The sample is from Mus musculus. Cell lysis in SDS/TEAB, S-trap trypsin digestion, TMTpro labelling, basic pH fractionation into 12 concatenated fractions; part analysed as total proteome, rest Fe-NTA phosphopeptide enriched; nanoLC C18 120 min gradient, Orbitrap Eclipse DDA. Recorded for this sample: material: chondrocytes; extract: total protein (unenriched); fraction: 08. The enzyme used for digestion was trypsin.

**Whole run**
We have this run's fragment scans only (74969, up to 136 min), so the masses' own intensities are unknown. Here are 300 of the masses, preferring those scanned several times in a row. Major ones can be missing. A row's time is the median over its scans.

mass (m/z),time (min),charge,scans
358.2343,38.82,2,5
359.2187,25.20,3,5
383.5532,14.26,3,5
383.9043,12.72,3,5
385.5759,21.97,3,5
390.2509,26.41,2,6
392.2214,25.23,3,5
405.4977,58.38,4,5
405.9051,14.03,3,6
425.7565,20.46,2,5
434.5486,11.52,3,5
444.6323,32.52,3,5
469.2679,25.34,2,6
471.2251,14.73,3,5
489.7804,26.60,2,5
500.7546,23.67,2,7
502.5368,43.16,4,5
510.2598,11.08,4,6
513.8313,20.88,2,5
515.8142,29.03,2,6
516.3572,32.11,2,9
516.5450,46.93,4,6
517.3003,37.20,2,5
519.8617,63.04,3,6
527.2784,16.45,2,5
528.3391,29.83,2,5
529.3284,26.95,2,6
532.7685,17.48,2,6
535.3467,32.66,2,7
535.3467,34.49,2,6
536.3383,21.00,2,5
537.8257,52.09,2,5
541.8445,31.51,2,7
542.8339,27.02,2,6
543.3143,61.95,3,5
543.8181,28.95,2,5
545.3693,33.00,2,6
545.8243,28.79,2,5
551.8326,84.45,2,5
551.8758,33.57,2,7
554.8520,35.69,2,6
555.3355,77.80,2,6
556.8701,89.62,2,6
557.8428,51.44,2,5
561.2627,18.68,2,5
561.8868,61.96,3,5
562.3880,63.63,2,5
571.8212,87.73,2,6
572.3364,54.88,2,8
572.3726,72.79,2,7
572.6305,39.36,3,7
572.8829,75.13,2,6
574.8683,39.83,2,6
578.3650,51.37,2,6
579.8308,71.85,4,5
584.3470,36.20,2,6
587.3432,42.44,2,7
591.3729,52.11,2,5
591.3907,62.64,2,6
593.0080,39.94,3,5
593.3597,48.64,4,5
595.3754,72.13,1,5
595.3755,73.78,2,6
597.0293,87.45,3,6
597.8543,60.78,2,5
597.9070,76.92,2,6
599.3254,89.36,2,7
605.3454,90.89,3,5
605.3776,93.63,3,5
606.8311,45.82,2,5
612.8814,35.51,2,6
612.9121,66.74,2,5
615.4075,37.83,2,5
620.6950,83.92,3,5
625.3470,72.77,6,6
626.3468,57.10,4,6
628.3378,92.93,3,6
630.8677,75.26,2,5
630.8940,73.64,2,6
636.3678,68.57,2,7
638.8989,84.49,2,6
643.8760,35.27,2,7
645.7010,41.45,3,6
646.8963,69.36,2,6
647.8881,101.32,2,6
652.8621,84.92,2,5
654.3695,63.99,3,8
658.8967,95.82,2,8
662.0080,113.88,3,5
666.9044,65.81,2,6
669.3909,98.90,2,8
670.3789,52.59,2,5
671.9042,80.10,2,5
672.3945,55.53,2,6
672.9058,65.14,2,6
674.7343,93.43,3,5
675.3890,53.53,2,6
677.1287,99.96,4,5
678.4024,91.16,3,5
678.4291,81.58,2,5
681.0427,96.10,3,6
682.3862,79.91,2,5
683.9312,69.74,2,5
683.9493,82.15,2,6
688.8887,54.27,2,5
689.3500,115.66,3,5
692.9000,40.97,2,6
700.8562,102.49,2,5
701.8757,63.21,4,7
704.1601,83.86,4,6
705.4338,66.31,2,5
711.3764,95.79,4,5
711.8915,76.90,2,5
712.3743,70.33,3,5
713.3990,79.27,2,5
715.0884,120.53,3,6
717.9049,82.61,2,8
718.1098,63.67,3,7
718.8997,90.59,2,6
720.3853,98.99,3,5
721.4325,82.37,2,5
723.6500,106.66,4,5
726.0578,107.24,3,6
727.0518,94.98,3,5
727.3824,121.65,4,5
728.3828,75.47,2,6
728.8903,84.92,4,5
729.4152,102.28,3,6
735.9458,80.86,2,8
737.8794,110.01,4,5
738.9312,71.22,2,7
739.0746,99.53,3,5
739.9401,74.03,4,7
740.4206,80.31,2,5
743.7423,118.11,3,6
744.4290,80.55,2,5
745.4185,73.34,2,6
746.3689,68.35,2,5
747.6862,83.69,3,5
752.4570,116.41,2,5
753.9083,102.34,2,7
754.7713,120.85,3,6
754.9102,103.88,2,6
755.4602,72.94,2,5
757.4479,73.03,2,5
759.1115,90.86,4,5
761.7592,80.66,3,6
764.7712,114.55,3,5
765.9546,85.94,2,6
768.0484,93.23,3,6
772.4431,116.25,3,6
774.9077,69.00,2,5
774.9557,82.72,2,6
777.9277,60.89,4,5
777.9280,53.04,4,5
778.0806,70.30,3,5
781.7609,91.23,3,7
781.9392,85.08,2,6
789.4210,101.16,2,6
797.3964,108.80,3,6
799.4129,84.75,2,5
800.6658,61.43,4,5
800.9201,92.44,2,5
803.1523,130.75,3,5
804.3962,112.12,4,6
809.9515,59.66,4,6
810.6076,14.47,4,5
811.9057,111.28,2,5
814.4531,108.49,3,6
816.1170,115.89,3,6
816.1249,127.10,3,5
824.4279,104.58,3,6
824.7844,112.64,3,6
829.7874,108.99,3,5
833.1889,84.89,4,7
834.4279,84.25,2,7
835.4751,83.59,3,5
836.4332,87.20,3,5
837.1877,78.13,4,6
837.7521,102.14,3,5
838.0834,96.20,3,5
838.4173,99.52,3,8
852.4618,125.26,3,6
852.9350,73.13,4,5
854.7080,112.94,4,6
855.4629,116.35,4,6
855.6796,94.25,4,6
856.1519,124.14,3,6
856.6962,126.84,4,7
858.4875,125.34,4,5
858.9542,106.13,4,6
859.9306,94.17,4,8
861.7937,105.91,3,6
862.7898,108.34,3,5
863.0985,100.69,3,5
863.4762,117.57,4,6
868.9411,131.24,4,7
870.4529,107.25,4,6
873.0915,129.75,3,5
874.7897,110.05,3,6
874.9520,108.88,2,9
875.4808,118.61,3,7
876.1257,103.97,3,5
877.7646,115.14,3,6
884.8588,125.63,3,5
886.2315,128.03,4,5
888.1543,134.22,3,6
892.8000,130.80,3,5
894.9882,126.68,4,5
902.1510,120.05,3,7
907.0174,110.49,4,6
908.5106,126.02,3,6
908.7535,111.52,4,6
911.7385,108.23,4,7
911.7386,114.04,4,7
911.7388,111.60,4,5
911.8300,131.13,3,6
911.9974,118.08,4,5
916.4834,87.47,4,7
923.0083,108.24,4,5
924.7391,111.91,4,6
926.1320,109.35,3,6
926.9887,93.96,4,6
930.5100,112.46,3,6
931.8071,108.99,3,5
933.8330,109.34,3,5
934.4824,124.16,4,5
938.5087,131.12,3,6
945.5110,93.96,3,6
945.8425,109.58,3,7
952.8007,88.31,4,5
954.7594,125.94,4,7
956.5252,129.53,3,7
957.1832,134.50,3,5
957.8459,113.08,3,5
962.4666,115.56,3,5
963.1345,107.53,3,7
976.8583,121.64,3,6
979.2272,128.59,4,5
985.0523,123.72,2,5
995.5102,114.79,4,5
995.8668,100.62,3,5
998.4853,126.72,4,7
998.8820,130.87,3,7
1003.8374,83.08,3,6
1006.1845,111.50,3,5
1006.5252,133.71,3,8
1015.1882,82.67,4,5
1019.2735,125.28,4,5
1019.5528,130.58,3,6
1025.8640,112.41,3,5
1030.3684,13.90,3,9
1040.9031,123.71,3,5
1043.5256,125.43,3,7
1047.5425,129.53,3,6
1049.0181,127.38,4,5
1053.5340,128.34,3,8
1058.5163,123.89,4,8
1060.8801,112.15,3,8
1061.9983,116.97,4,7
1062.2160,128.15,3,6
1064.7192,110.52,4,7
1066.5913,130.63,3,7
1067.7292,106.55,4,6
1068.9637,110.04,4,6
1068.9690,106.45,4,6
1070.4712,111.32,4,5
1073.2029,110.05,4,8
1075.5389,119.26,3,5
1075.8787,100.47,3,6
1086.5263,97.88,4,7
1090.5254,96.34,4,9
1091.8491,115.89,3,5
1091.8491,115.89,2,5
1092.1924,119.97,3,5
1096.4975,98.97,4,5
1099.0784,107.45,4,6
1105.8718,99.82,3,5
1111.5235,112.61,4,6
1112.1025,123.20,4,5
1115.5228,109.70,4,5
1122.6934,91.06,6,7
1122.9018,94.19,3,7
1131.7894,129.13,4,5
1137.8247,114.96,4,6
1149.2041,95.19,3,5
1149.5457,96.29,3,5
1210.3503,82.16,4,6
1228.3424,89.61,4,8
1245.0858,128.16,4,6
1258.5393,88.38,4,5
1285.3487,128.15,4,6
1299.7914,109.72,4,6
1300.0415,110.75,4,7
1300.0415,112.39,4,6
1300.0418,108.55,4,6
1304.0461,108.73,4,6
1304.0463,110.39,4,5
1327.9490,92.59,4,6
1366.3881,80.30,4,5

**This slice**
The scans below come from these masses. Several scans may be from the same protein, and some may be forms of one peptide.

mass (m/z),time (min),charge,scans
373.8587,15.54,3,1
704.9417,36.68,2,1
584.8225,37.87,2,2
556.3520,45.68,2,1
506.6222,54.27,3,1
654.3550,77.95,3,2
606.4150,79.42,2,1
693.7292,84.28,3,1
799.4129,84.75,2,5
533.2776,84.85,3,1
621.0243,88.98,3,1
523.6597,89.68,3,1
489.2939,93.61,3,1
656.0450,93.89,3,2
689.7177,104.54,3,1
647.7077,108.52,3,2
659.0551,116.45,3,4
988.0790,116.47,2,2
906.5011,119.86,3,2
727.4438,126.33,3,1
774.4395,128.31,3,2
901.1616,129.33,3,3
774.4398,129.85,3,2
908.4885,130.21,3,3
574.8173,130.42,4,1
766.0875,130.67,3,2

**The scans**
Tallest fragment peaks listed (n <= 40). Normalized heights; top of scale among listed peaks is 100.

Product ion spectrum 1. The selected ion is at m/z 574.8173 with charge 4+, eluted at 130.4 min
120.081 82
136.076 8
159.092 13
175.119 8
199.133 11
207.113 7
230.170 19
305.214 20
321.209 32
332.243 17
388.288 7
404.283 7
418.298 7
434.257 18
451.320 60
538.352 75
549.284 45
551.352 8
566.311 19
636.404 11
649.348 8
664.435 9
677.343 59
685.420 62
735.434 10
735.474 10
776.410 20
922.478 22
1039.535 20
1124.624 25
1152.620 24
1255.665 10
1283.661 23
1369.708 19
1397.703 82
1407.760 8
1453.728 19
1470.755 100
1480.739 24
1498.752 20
Proposed peptide: unknown

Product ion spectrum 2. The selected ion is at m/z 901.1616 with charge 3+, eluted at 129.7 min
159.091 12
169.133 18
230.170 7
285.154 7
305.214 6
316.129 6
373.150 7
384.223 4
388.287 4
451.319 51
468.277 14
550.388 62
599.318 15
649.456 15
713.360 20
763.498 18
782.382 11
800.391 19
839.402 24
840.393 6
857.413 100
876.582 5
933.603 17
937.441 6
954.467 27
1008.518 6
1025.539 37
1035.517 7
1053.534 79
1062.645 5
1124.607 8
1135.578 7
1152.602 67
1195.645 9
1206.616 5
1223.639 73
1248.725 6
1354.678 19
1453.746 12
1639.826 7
Proposed peptide: [TMTpro]-YMNSGPVVAMVWEGLNVVK[TMTpro]
Estimated confidence: 99%
Could also be: none
Ion assignments: imm W 159.091, internal GLN 285.154, whole tag 305.214, internal WE 316.129, internal WEG 373.150, internal GLNV 384.223, y1 451.319, b1 468.277, y2 550.388, b2 599.318, y3 649.456, b3 713.360, y4 763.498, b4-H2O 782.382, b4 800.391, b5-H2O 839.402, b5-NH3 840.393, b5 857.413, y5 876.582, y6 933.603, b6-NH3 937.441, b6 954.467, a7 1025.539, b7-H2O 1035.517, b7 1053.534, y7 1062.645, a8 1124.607, b8-NH3 1135.578, b8 1152.602, a9 1195.645, b9-NH3 1206.616, b9 1223.639, y8 1248.725, b10 1354.678, b11 1453.746, b12 1639.826

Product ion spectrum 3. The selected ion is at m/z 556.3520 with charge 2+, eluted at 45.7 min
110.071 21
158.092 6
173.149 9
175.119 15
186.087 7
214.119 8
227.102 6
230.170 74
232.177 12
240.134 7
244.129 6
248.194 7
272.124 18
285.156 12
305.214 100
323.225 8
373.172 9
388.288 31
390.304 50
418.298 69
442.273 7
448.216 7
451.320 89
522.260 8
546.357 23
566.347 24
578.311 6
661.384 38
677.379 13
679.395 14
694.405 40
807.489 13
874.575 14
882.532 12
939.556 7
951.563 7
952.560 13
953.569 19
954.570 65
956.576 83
Proposed peptide: no confident match

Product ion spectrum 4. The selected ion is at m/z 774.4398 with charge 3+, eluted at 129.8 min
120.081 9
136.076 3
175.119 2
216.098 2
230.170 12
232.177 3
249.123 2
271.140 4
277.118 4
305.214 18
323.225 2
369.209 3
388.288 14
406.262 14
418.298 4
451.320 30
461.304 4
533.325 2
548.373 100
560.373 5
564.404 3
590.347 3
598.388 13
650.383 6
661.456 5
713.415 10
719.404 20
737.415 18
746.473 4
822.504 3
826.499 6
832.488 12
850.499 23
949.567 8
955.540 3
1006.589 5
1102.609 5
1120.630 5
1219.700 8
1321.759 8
Proposed peptide: [TMTpro]-TPFSLVGNVFELN[Deamidated]FK[TMTpro]
Estimated confidence: 99%
Could also be: none
Ion assignments: imm F 120.081, internal FE-CO 249.123, internal VGN 271.140, internal FE 277.118, whole tag 305.214, b1 406.262, y1 451.320, y2 598.388, b3 650.383, y3 713.415, b4-H2O 719.404, b4 737.415, a5 822.504, y4 826.499, b5-H2O 832.488, b5 850.499, b6 949.567, y5 955.540, b7 1006.589, y6 1102.609, b8 1120.630, b9 1219.700

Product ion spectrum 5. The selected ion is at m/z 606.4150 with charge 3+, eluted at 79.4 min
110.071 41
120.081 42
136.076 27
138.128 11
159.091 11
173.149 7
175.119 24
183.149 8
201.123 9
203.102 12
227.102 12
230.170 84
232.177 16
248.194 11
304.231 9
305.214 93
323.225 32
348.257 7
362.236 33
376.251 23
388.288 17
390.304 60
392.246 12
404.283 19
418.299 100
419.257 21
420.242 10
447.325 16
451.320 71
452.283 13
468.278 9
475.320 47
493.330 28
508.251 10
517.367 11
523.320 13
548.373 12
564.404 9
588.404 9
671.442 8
Proposed peptide: no confident match

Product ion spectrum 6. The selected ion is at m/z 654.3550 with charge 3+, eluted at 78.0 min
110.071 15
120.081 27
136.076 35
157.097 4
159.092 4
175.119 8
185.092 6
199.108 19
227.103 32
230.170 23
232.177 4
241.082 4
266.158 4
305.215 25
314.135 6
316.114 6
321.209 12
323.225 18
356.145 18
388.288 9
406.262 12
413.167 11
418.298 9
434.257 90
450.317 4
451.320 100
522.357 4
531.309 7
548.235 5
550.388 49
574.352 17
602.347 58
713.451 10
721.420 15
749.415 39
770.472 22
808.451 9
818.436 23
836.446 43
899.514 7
Proposed peptide: [TMTpro]-EPAFSPEEGYVK[TMTpro]
Estimated confidence: 99%
Could also be: none
Ion assignments: imm F 120.081, imm Y 136.076, internal SP-CO 157.097, internal SP 185.092, internal PE-CO 199.108, internal PE 227.103, whole tag 305.215, internal SPE 314.135, internal EEG 316.114, internal PEE 356.145, a1 406.262, internal PEEG 413.167, b1 434.257, y1 451.320, b2 531.309, y2 550.388, a3 574.352, b3 602.347, y3 713.451, a4 721.420, b4 749.415, y4 770.472, a5 808.451, b5-H2O 818.436, b5 836.446, y5 899.514

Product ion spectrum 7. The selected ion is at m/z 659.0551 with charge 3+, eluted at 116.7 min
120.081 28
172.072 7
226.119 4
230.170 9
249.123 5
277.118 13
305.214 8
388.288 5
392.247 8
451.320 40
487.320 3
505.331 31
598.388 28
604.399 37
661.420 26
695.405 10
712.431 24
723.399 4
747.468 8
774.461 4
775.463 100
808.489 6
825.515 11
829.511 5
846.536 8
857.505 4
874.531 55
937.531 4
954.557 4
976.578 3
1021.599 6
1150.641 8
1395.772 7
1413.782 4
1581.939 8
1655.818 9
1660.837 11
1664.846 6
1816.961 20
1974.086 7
Proposed peptide: [TMTpro]-SLVGNVFELNFK[TMTpro]
Estimated confidence: 99%
Could also be: none
Ion assignments: imm F 120.081, internal GN 172.072, internal FE-CO 249.123, internal FE 277.118, whole tag 305.214, b1 392.247, y1 451.320, b2-H2O 487.320, b2 505.331, y2 598.388, b3 604.399, b4 661.420, y3-NH3 695.405, y3 712.431, a5 747.468, b5 775.463, y4-NH3 808.489, y4 825.515, a6 846.536, b6-NH3 857.505, b6 874.531, y5-NH3 937.531, y5 954.557, b7 1021.599, b8 1150.641

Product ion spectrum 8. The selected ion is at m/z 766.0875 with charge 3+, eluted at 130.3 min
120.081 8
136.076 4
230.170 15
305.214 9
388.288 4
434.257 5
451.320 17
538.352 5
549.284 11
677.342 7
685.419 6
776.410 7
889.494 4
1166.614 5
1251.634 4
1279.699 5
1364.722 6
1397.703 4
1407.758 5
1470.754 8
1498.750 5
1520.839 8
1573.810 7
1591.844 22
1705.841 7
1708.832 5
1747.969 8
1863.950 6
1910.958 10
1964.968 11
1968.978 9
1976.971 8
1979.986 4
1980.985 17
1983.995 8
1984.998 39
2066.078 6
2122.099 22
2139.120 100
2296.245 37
Proposed peptide: none found

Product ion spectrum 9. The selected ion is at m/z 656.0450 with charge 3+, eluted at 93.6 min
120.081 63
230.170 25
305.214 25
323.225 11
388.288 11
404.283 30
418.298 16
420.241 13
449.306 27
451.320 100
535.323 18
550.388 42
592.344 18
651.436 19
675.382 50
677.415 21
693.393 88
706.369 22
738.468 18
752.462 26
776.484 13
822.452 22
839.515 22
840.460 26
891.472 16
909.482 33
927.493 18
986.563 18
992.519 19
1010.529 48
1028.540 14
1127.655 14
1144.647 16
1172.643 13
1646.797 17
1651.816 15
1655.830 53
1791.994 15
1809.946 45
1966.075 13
Proposed peptide: [TMTpro]-VMGTFSTVTSTVK[TMTpro]
Estimated confidence: 99%
Could also be: none
Ion assignments: imm F 120.081, whole tag 305.214, b1 404.283, y1 451.320, b2 535.323, y2 550.388, b3 592.344, y3 651.436, b4-H2O 675.382, b4 693.393, y4 738.468, b5-H2O 822.452, y5 839.515, b5 840.460, b6-H2O 909.482, b6 927.493, b7-H2O 1010.529, b7 1028.540

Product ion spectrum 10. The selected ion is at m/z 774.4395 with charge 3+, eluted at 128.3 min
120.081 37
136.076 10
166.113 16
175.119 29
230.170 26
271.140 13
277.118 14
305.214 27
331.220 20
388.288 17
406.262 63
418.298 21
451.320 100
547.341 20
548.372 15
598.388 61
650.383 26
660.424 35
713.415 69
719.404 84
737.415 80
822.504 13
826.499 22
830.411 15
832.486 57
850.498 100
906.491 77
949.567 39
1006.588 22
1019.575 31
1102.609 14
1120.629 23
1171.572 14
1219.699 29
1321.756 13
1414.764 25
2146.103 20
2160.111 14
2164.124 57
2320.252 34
The same precursor as scan 4, but 2 min earlier. Recurring here: that scan's b7, b8, b9, y1, y2, y3, y4 and y6.
Proposed peptide: [TMTpro]-TPFSLVGNVFELN[Deamidated]FK[TMTpro]
Estimated confidence: 99%
Could also be: none
Ion assignments: imm F 120.081, internal VGN 271.140, internal FE 277.118, whole tag 305.214, b1 406.262, y1 451.320, y2 598.388, b3 650.383, y3 713.415, b4-H2O 719.404, b4 737.415, a5 822.504, y4 826.499, b5-H2O 832.486, b5 850.498, b6 949.567, b7 1006.588, y6 1102.609, b8 1120.629, b9 1219.699

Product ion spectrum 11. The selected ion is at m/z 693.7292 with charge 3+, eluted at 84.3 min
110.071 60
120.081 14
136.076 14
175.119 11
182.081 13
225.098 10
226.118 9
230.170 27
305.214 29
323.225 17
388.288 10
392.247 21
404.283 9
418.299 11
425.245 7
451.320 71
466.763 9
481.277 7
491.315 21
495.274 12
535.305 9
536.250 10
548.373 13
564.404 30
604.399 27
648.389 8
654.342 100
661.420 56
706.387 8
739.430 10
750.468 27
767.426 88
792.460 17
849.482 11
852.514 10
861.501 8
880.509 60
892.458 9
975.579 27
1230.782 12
Proposed peptide: [TMTpro]-SFDLIHSPQGELK[TMTpro]
Estimated confidence: 99%
Could also be: none
Ion assignments: imm H 110.071, imm F 120.081, internal HS 225.098, internal PQ 226.118, whole tag 305.214, b1 392.247, y1 451.320, y2 564.404, b3 654.342, a4 739.430, y4 750.468, b4 767.426, a5 852.514, y5-NH3 861.501, b5 880.509, y6 975.579

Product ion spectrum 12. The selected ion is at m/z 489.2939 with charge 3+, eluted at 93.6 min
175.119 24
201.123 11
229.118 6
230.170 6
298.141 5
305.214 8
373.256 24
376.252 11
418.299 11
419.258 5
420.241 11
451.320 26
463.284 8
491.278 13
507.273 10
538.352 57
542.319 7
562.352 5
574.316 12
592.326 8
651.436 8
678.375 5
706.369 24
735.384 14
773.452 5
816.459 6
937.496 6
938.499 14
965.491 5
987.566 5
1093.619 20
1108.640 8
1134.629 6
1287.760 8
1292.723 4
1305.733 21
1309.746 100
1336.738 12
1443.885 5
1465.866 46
Proposed peptide: [TMTpro]-TGVAPIIDVVR and a sodium ion in place of a proton (+21.982 Da), position not fixed by the fragments
Estimated confidence: 40%
Could also be: none of these [60%]
Ion assignments: y1 175.119, whole tag 305.214, y3 373.256, b2 463.284, b3 562.352, y7-NH3 816.459, b8 1093.619, parent 1465.866

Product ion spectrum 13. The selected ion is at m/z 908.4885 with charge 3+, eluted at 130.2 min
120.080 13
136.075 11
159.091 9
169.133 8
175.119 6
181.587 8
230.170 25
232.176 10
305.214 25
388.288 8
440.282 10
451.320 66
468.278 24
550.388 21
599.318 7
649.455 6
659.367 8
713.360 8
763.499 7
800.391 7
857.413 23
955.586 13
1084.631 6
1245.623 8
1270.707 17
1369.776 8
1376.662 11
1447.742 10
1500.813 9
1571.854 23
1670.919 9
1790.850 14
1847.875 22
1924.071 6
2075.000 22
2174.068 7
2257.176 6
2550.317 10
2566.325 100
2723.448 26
Compared with scan 2, this peptide measures about 21.98 Da heavier. The peaks in common include scan 2's b2, b3, b4, b5, y1, y2, y3 and y4. Moved by the same mass: scan 2's y7 to 1084.631, y8 to 1270.707.
Proposed peptide: [TMTpro]-YMNSGPVVAMVWEGLNVVK[TMTpro] plus a sodium ion in place of a proton (+21.982 Da), site not determined
Estimated confidence: 90%
Could also be: none
Ion assignments: imm Y 136.075, imm W 159.091, whole tag 305.214, a1 440.282, y1 451.320, b1 468.278, y2 550.388, b2 599.318, y3 649.455, b3 713.360, y4 763.499, b4 800.391, b5 857.413, y7 1084.631, y8 1270.707, y9 1369.776, y10 1500.813, y11 1571.854, y12 1670.919, b13 1790.850, b14 1847.875, y15 1924.071, b16 2075.000, b17 2174.068, parent 2723.448

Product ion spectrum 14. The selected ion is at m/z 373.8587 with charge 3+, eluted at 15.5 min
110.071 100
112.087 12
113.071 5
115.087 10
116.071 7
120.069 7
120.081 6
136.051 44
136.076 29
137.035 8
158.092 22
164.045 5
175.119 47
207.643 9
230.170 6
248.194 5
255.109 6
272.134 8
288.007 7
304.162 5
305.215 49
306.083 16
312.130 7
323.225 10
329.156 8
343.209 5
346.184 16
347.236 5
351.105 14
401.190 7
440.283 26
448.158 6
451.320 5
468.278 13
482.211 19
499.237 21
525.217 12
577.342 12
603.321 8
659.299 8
Proposed peptide: none found

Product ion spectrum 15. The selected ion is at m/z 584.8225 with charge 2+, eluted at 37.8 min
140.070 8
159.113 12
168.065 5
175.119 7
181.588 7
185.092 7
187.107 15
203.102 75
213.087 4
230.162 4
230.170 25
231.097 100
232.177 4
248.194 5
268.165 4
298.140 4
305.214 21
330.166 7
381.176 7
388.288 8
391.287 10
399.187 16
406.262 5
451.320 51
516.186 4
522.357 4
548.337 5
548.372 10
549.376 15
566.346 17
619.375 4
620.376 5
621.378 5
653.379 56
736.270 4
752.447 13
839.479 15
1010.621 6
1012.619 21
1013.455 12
Proposed peptide: TEVSVSDK[TMTpro]
Estimated confidence: 99%
Could also be: none
Ion assignments: internal VS-CO 159.113, internal VS 187.107, a2 203.102, b2-H2O 213.087, b2 231.097, whole tag 305.214, b3 330.166, b4-H2O 399.187, y1 451.320, y2-H2O 548.337, y2 566.346, y3 653.379, y4 752.447, y5 839.479

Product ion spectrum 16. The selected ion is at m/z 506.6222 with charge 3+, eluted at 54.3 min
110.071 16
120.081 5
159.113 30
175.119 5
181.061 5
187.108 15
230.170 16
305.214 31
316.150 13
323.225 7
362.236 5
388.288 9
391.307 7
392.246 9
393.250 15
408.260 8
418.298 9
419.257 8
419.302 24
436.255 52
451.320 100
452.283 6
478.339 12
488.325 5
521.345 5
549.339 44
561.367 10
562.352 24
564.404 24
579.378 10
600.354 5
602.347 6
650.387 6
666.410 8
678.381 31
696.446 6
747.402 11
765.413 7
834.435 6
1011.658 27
Proposed peptide: [TMTpro]-MLESSSQK[TMTpro]
Estimated confidence: 99%
Could also be: none
Ion assignments: whole tag 305.214, a1 408.260, b1 436.255, y1 451.320, a2 521.345, b2 549.339, y2-H2O 561.367, y2-NH3 562.352, y2 579.378, a3 650.387, y3 666.410, b3 678.381, b4-H2O 747.402, b4 765.413, b5-H2O 834.435

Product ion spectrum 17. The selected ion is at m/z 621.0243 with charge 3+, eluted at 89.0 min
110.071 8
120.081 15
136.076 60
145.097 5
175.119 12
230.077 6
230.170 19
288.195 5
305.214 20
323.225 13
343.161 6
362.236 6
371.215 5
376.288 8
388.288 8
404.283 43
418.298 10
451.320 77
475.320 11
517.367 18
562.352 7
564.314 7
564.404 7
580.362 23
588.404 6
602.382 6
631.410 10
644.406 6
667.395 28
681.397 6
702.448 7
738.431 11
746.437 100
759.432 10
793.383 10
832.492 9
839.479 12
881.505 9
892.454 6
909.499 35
Proposed peptide: [TMTpro]-VINDYLTASEK[TMTpro]
Estimated confidence: 99%
Could also be: none
Ion assignments: imm Y 136.076, internal ND 230.077, whole tag 305.214, internal IND 343.161, a1 376.288, b1 404.283, y1 451.320, b2 517.367, y2-H2O 562.352, y2 580.362, b3 631.410, y3 667.395, y4 738.431, b4 746.437, y5 839.479, a5 881.505, b5 909.499

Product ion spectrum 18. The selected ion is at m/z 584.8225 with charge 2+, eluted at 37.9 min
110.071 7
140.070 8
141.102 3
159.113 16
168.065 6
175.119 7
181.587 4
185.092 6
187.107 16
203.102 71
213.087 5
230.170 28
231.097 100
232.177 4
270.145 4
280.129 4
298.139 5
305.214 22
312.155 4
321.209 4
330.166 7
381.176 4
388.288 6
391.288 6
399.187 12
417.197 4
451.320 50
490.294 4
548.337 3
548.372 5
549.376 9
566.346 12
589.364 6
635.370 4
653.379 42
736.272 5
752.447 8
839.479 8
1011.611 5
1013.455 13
The same precursor as scan 15 and at about the same time. The peaks in common include that scan's b2, b3, y1, y2, y3, y4 and y5.
Proposed peptide: TEVSVSDK[TMTpro]
Estimated confidence: 99%
Could also be: none
Ion assignments: internal VS-CO 159.113, internal VS 187.107, a2 203.102, b2-H2O 213.087, b2 231.097, whole tag 305.214, b3-H2O 312.155, b3 330.166, b4-H2O 399.187, b4 417.197, y1 451.320, y2-H2O 548.337, y2 566.346, y3-H2O 635.370, y3 653.379, y4 752.447, y5 839.479

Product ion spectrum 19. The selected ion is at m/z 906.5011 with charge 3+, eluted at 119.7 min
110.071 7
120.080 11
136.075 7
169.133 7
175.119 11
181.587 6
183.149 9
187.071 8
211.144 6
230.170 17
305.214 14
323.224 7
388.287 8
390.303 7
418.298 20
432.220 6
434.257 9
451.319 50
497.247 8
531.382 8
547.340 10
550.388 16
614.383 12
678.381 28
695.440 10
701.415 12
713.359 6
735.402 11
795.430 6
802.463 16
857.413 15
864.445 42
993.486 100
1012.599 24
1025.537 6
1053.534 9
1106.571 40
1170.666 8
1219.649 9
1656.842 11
Against scan 2, the neutral mass is about 16.02 Da heavier. The peaks in common include that scan's b3, b5, b7, y1 and y2.
Proposed peptide: [TMTpro]-YMNSGPVVAM[Oxidation]VWEGLNVVK[TMTpro]
Estimated confidence: 55%
Could also be: [TMTpro]-LEPGDDFSLIQQEIFMVK[TMTpro] [10%]; [TMTpro]-YMNSGPVVAMVW[Oxidation]EGLNVVK[TMTpro] [5%]; none of these [30%]
Ion assignments (first sequence): imm Y 136.075, whole tag 305.214, y1 451.319, y2 550.388, b3 713.359, b5 857.413, a7 1025.537, b7 1053.534

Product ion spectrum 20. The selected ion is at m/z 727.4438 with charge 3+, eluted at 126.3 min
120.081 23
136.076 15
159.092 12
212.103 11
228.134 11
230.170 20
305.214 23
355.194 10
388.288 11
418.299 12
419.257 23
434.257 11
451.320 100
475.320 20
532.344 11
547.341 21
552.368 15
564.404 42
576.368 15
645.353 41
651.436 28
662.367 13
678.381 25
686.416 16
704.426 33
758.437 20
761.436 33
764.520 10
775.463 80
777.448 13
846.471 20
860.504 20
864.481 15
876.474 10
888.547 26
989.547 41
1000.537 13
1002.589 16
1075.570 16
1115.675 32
Proposed peptide: [TMTpro]-GITQALNLVDSLSLK[TMTpro]
Estimated confidence: 99%
Could also be: none
Ion assignments: internal LN 228.134, whole tag 305.214, y1 451.320, b2 475.320, y2 564.404, b3 576.368, y3 651.436, b4-H2O 686.416, b4 704.426, b5-NH3 758.437, y4 764.520, b5 775.463, b6 888.547, b7 1002.589, b8 1115.675
Likely also present: [TMTpro]-EVEVVEIIQATVIK[TMTpro], charge 3, m/z 726.78; its peaks: b3 662.367, b4 761.436, b5 860.504, b6 989.547

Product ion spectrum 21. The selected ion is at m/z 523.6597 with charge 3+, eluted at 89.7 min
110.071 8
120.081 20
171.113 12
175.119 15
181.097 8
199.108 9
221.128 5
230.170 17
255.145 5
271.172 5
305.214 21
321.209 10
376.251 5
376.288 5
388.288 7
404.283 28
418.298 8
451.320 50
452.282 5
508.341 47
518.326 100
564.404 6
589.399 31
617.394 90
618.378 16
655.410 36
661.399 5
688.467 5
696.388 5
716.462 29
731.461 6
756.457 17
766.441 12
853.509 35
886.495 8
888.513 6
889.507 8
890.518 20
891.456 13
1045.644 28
Proposed peptide: [TMTpro]-VNVVPTFGK[TMTpro]
Estimated confidence: 99%
Could also be: none
Ion assignments: imm F 120.081, internal PT-CO 171.113, internal PT-H2O 181.097, internal PT 199.108, whole tag 305.214, a1 376.288, b1 404.283, y1 451.320, y2 508.341, b2 518.326, a3 589.399, b3 617.394, y3 655.410, a4 688.467, b4 716.462, y4 756.457, y5 853.509

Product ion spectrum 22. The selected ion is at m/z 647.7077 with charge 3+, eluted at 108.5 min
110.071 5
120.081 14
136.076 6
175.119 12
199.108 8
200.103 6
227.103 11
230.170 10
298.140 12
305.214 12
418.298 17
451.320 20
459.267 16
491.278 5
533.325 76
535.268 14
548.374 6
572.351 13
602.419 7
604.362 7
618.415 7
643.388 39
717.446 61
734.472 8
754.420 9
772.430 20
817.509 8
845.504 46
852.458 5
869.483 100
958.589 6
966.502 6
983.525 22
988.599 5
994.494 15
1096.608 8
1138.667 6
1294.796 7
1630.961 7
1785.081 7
Proposed peptide: [TMTpro]-IDIAQLNPEALGNIR
Estimated confidence: 98%
Could also be: none
Ion assignments: y1 175.119, internal PE-CO 199.108, internal AQ 200.103, internal PE 227.103, internal PEA 298.140, whole tag 305.214, b1 418.298, y4 459.267, b2 533.325, y5 572.351, a3 618.415, y6 643.388, b4 717.446, y7-H2O 754.420, y7 772.430, a5 817.509, b5 845.504, y8-NH3 852.458, y8 869.483, b6 958.589, y9-NH3 966.502, y9 983.525, y10 1096.608

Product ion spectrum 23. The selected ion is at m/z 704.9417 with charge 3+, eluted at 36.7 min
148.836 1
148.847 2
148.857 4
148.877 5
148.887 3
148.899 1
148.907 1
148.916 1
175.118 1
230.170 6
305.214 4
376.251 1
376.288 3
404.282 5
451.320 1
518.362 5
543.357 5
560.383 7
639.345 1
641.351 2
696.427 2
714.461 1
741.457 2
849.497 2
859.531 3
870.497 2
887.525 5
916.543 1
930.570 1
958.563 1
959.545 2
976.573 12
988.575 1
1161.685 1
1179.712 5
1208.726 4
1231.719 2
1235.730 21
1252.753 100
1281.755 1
Proposed peptide: unknown

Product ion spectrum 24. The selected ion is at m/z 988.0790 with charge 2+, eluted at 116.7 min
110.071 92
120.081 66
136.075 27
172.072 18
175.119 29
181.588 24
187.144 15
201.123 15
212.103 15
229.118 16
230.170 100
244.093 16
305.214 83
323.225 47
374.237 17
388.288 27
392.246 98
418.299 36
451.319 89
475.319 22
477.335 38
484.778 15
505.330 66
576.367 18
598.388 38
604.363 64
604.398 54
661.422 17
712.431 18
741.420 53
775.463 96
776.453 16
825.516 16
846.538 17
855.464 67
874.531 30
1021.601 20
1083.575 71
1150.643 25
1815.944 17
The same neutral mass as scan 7, in a different charge state and at about the same time. Shared peaks include scan 7's b5, b6, b7, b8, y1, y2, y3 and y4.
Proposed peptide: [TMTpro]-SLVGNVFELNFK[TMTpro]
Estimated confidence: 99%
Could also be: none
Ion assignments: imm F 120.081, internal GN 172.072, whole tag 305.214, b1 392.246, y1 451.319, a2 477.335, b2 505.330, y2 598.388, b3 604.398, b4 661.422, y3 712.431, b5 775.463, y4 825.516, a6 846.538, b6 874.531, b7 1021.601, b8 1150.643

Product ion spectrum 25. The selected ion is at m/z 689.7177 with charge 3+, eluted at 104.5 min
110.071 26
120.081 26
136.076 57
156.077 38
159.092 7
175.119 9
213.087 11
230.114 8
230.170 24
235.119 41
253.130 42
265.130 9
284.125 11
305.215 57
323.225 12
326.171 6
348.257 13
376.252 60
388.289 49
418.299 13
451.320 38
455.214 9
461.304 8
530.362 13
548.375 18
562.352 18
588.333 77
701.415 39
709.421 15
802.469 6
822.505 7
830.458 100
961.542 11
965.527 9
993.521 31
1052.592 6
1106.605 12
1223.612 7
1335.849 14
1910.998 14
Proposed peptide: [TMTpro]-APDLEYLFEK[TMTpro]PH
Estimated confidence: 99%
Could also be: none
Ion assignments: imm H 110.071, imm F 120.081, imm Y 136.076, y1 156.077, internal PD 213.087, y2-H2O 235.119, y2 253.130, whole tag 305.215, internal PDL 326.171, a1 348.257, b1 376.252, internal PDLE 455.214, internal K[TMTpro]P 530.362, internal EK[TMTpro] 562.352, b3 588.333, b4 701.415, internal FEK[TMTpro] 709.421, a5 802.469, internal LFEK[TMTpro] 822.505, b5 830.458, y5 961.542, a6 965.527, b6 993.521, b7 1106.605

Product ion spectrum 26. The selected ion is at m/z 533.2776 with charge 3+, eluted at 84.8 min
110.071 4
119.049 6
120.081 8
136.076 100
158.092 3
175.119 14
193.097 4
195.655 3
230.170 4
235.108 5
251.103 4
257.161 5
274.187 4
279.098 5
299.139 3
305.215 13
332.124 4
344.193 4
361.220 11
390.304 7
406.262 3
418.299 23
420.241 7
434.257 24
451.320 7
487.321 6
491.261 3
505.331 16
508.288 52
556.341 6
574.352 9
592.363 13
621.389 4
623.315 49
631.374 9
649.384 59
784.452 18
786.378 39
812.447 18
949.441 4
Proposed peptide: [TMTpro]-LSSGYYDFSVR
Estimated confidence: 99%
Could also be: none
Ion assignments: imm F 120.081, imm Y 136.076, y1-NH3 158.092, y1 175.119, internal FS 235.108, internal YD-CO 251.103, y2-NH3 257.161, y2 274.187, internal YD 279.098, whole tag 305.215, y3-NH3 344.193, y3 361.220, a1 390.304, b1 418.299, b2-H2O 487.321, y4-NH3 491.261, b2 505.331, y4 508.288, b3-H2O 574.352, b3 592.363, a4 621.389, y5 623.315, b4-H2O 631.374, b4 649.384, a5 784.452, y6 786.378, b5 812.447, y7 949.441

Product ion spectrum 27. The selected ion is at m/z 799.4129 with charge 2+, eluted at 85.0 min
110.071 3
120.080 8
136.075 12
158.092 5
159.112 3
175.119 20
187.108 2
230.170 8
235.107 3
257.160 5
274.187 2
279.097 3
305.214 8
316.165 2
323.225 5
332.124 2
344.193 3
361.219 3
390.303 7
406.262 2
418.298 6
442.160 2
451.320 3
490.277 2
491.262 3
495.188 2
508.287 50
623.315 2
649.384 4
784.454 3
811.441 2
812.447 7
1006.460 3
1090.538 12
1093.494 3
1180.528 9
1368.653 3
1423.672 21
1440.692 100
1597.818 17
The same neutral mass as scan 26, at another charge and at about the same time. Recurring here: scan 26's b1, b4, b5, y1, y2, y3, y4 and y5.
Proposed peptide: [TMTpro]-LSSGYYDFSVR
Estimated confidence: 99%
Could also be: none
Ion assignments: imm F 120.080, imm Y 136.075, y1-NH3 158.092, internal SV-CO 159.112, y1 175.119, internal SV 187.108, internal FS 235.107, y2-NH3 257.160, y2 274.187, internal YD 279.097, whole tag 305.214, y3-NH3 344.193, y3 361.219, a1 390.303, b1 418.298, internal YYD 442.160, y4-H2O 490.277, y4-NH3 491.262, y4 508.287, y5 623.315, b4 649.384, a5 784.454, b5 812.447, y8 1006.460, b7 1090.538, y9 1093.494, y10 1180.528, parent 1597.818

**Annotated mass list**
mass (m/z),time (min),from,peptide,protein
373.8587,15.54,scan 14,unknown,-
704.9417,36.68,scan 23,unknown,-
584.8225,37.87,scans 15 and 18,TEVSVSDK[TMTpro],Cmas
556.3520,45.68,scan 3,unknown,-
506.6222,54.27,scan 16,[TMTpro]-MLESSSQK[TMTpro],Emc4
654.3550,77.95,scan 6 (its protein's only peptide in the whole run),[TMTpro]-EPAFSPEEGYVK[TMTpro],Eml1 (rests on one peptide)
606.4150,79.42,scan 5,unknown,-
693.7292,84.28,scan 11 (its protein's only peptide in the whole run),[TMTpro]-SFDLIHSPQGELK[TMTpro],Wdr3 (rests on one peptide)
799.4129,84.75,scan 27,[TMTpro]-LSSGYYDFSVR,Rpn2
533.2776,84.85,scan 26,[TMTpro]-LSSGYYDFSVR,Rpn2
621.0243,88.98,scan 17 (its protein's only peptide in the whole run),[TMTpro]-VINDYLTASEK[TMTpro],Bloc1s5 (rests on one peptide)
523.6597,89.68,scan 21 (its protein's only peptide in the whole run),[TMTpro]-VNVVPTFGK[TMTpro],Fau (rests on one peptide)
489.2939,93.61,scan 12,"[TMTpro]-TGVAPIIDVVR, carrying a sodium ion in place of a proton (+21.982 Da) at an undetermined site (only a guess)","Rpl27a, if the peptide is right"
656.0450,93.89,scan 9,[TMTpro]-VMGTFSTVTSTVK[TMTpro],Srpra
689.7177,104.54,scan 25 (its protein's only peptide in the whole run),[TMTpro]-APDLEYLFEK[TMTpro]PH,Sdhaf2 (rests on one peptide)
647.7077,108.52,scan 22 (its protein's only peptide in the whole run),[TMTpro]-IDIAQLNPEALGNIR,Cdca8 (rests on one peptide)
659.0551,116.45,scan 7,[TMTpro]-SLVGNVFELNFK[TMTpro],Rpn2
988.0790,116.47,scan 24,[TMTpro]-SLVGNVFELNFK[TMTpro],Rpn2
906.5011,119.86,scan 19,[TMTpro]-YMNSGPVVAM[Oxidation]VWEGLNVVK[TMTpro] (uncertain),"Nme2, if the peptide is right"
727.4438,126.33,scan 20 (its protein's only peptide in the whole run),[TMTpro]-GITQALNLVDSLSLK[TMTpro],Zbed6 (rests on one peptide)
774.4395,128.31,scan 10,[TMTpro]-TPFSLVGNVFELN[Deamidated]FK[TMTpro],Rpn2
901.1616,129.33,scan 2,[TMTpro]-YMNSGPVVAMVWEGLNVVK[TMTpro],Nme2
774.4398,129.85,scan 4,[TMTpro]-TPFSLVGNVFELN[Deamidated]FK[TMTpro],Rpn2
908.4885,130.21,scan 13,[TMTpro]-YMNSGPVVAMVWEGLNVVK[TMTpro] with a sodium ion in place of a proton (+21.982 Da) (unlocalised),Nme2
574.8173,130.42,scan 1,unknown,-
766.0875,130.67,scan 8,unknown,-

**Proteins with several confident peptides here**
- Scans 4, 7, 10, 24, 26 and 27: 3 peptides of Dolichyl-diphosphooligosaccharide--protein glycosyltransferase subunit 2 (Rpn2, Q9DBG6). These scans cover residues 323-337 and 341-351 of its 631 residues.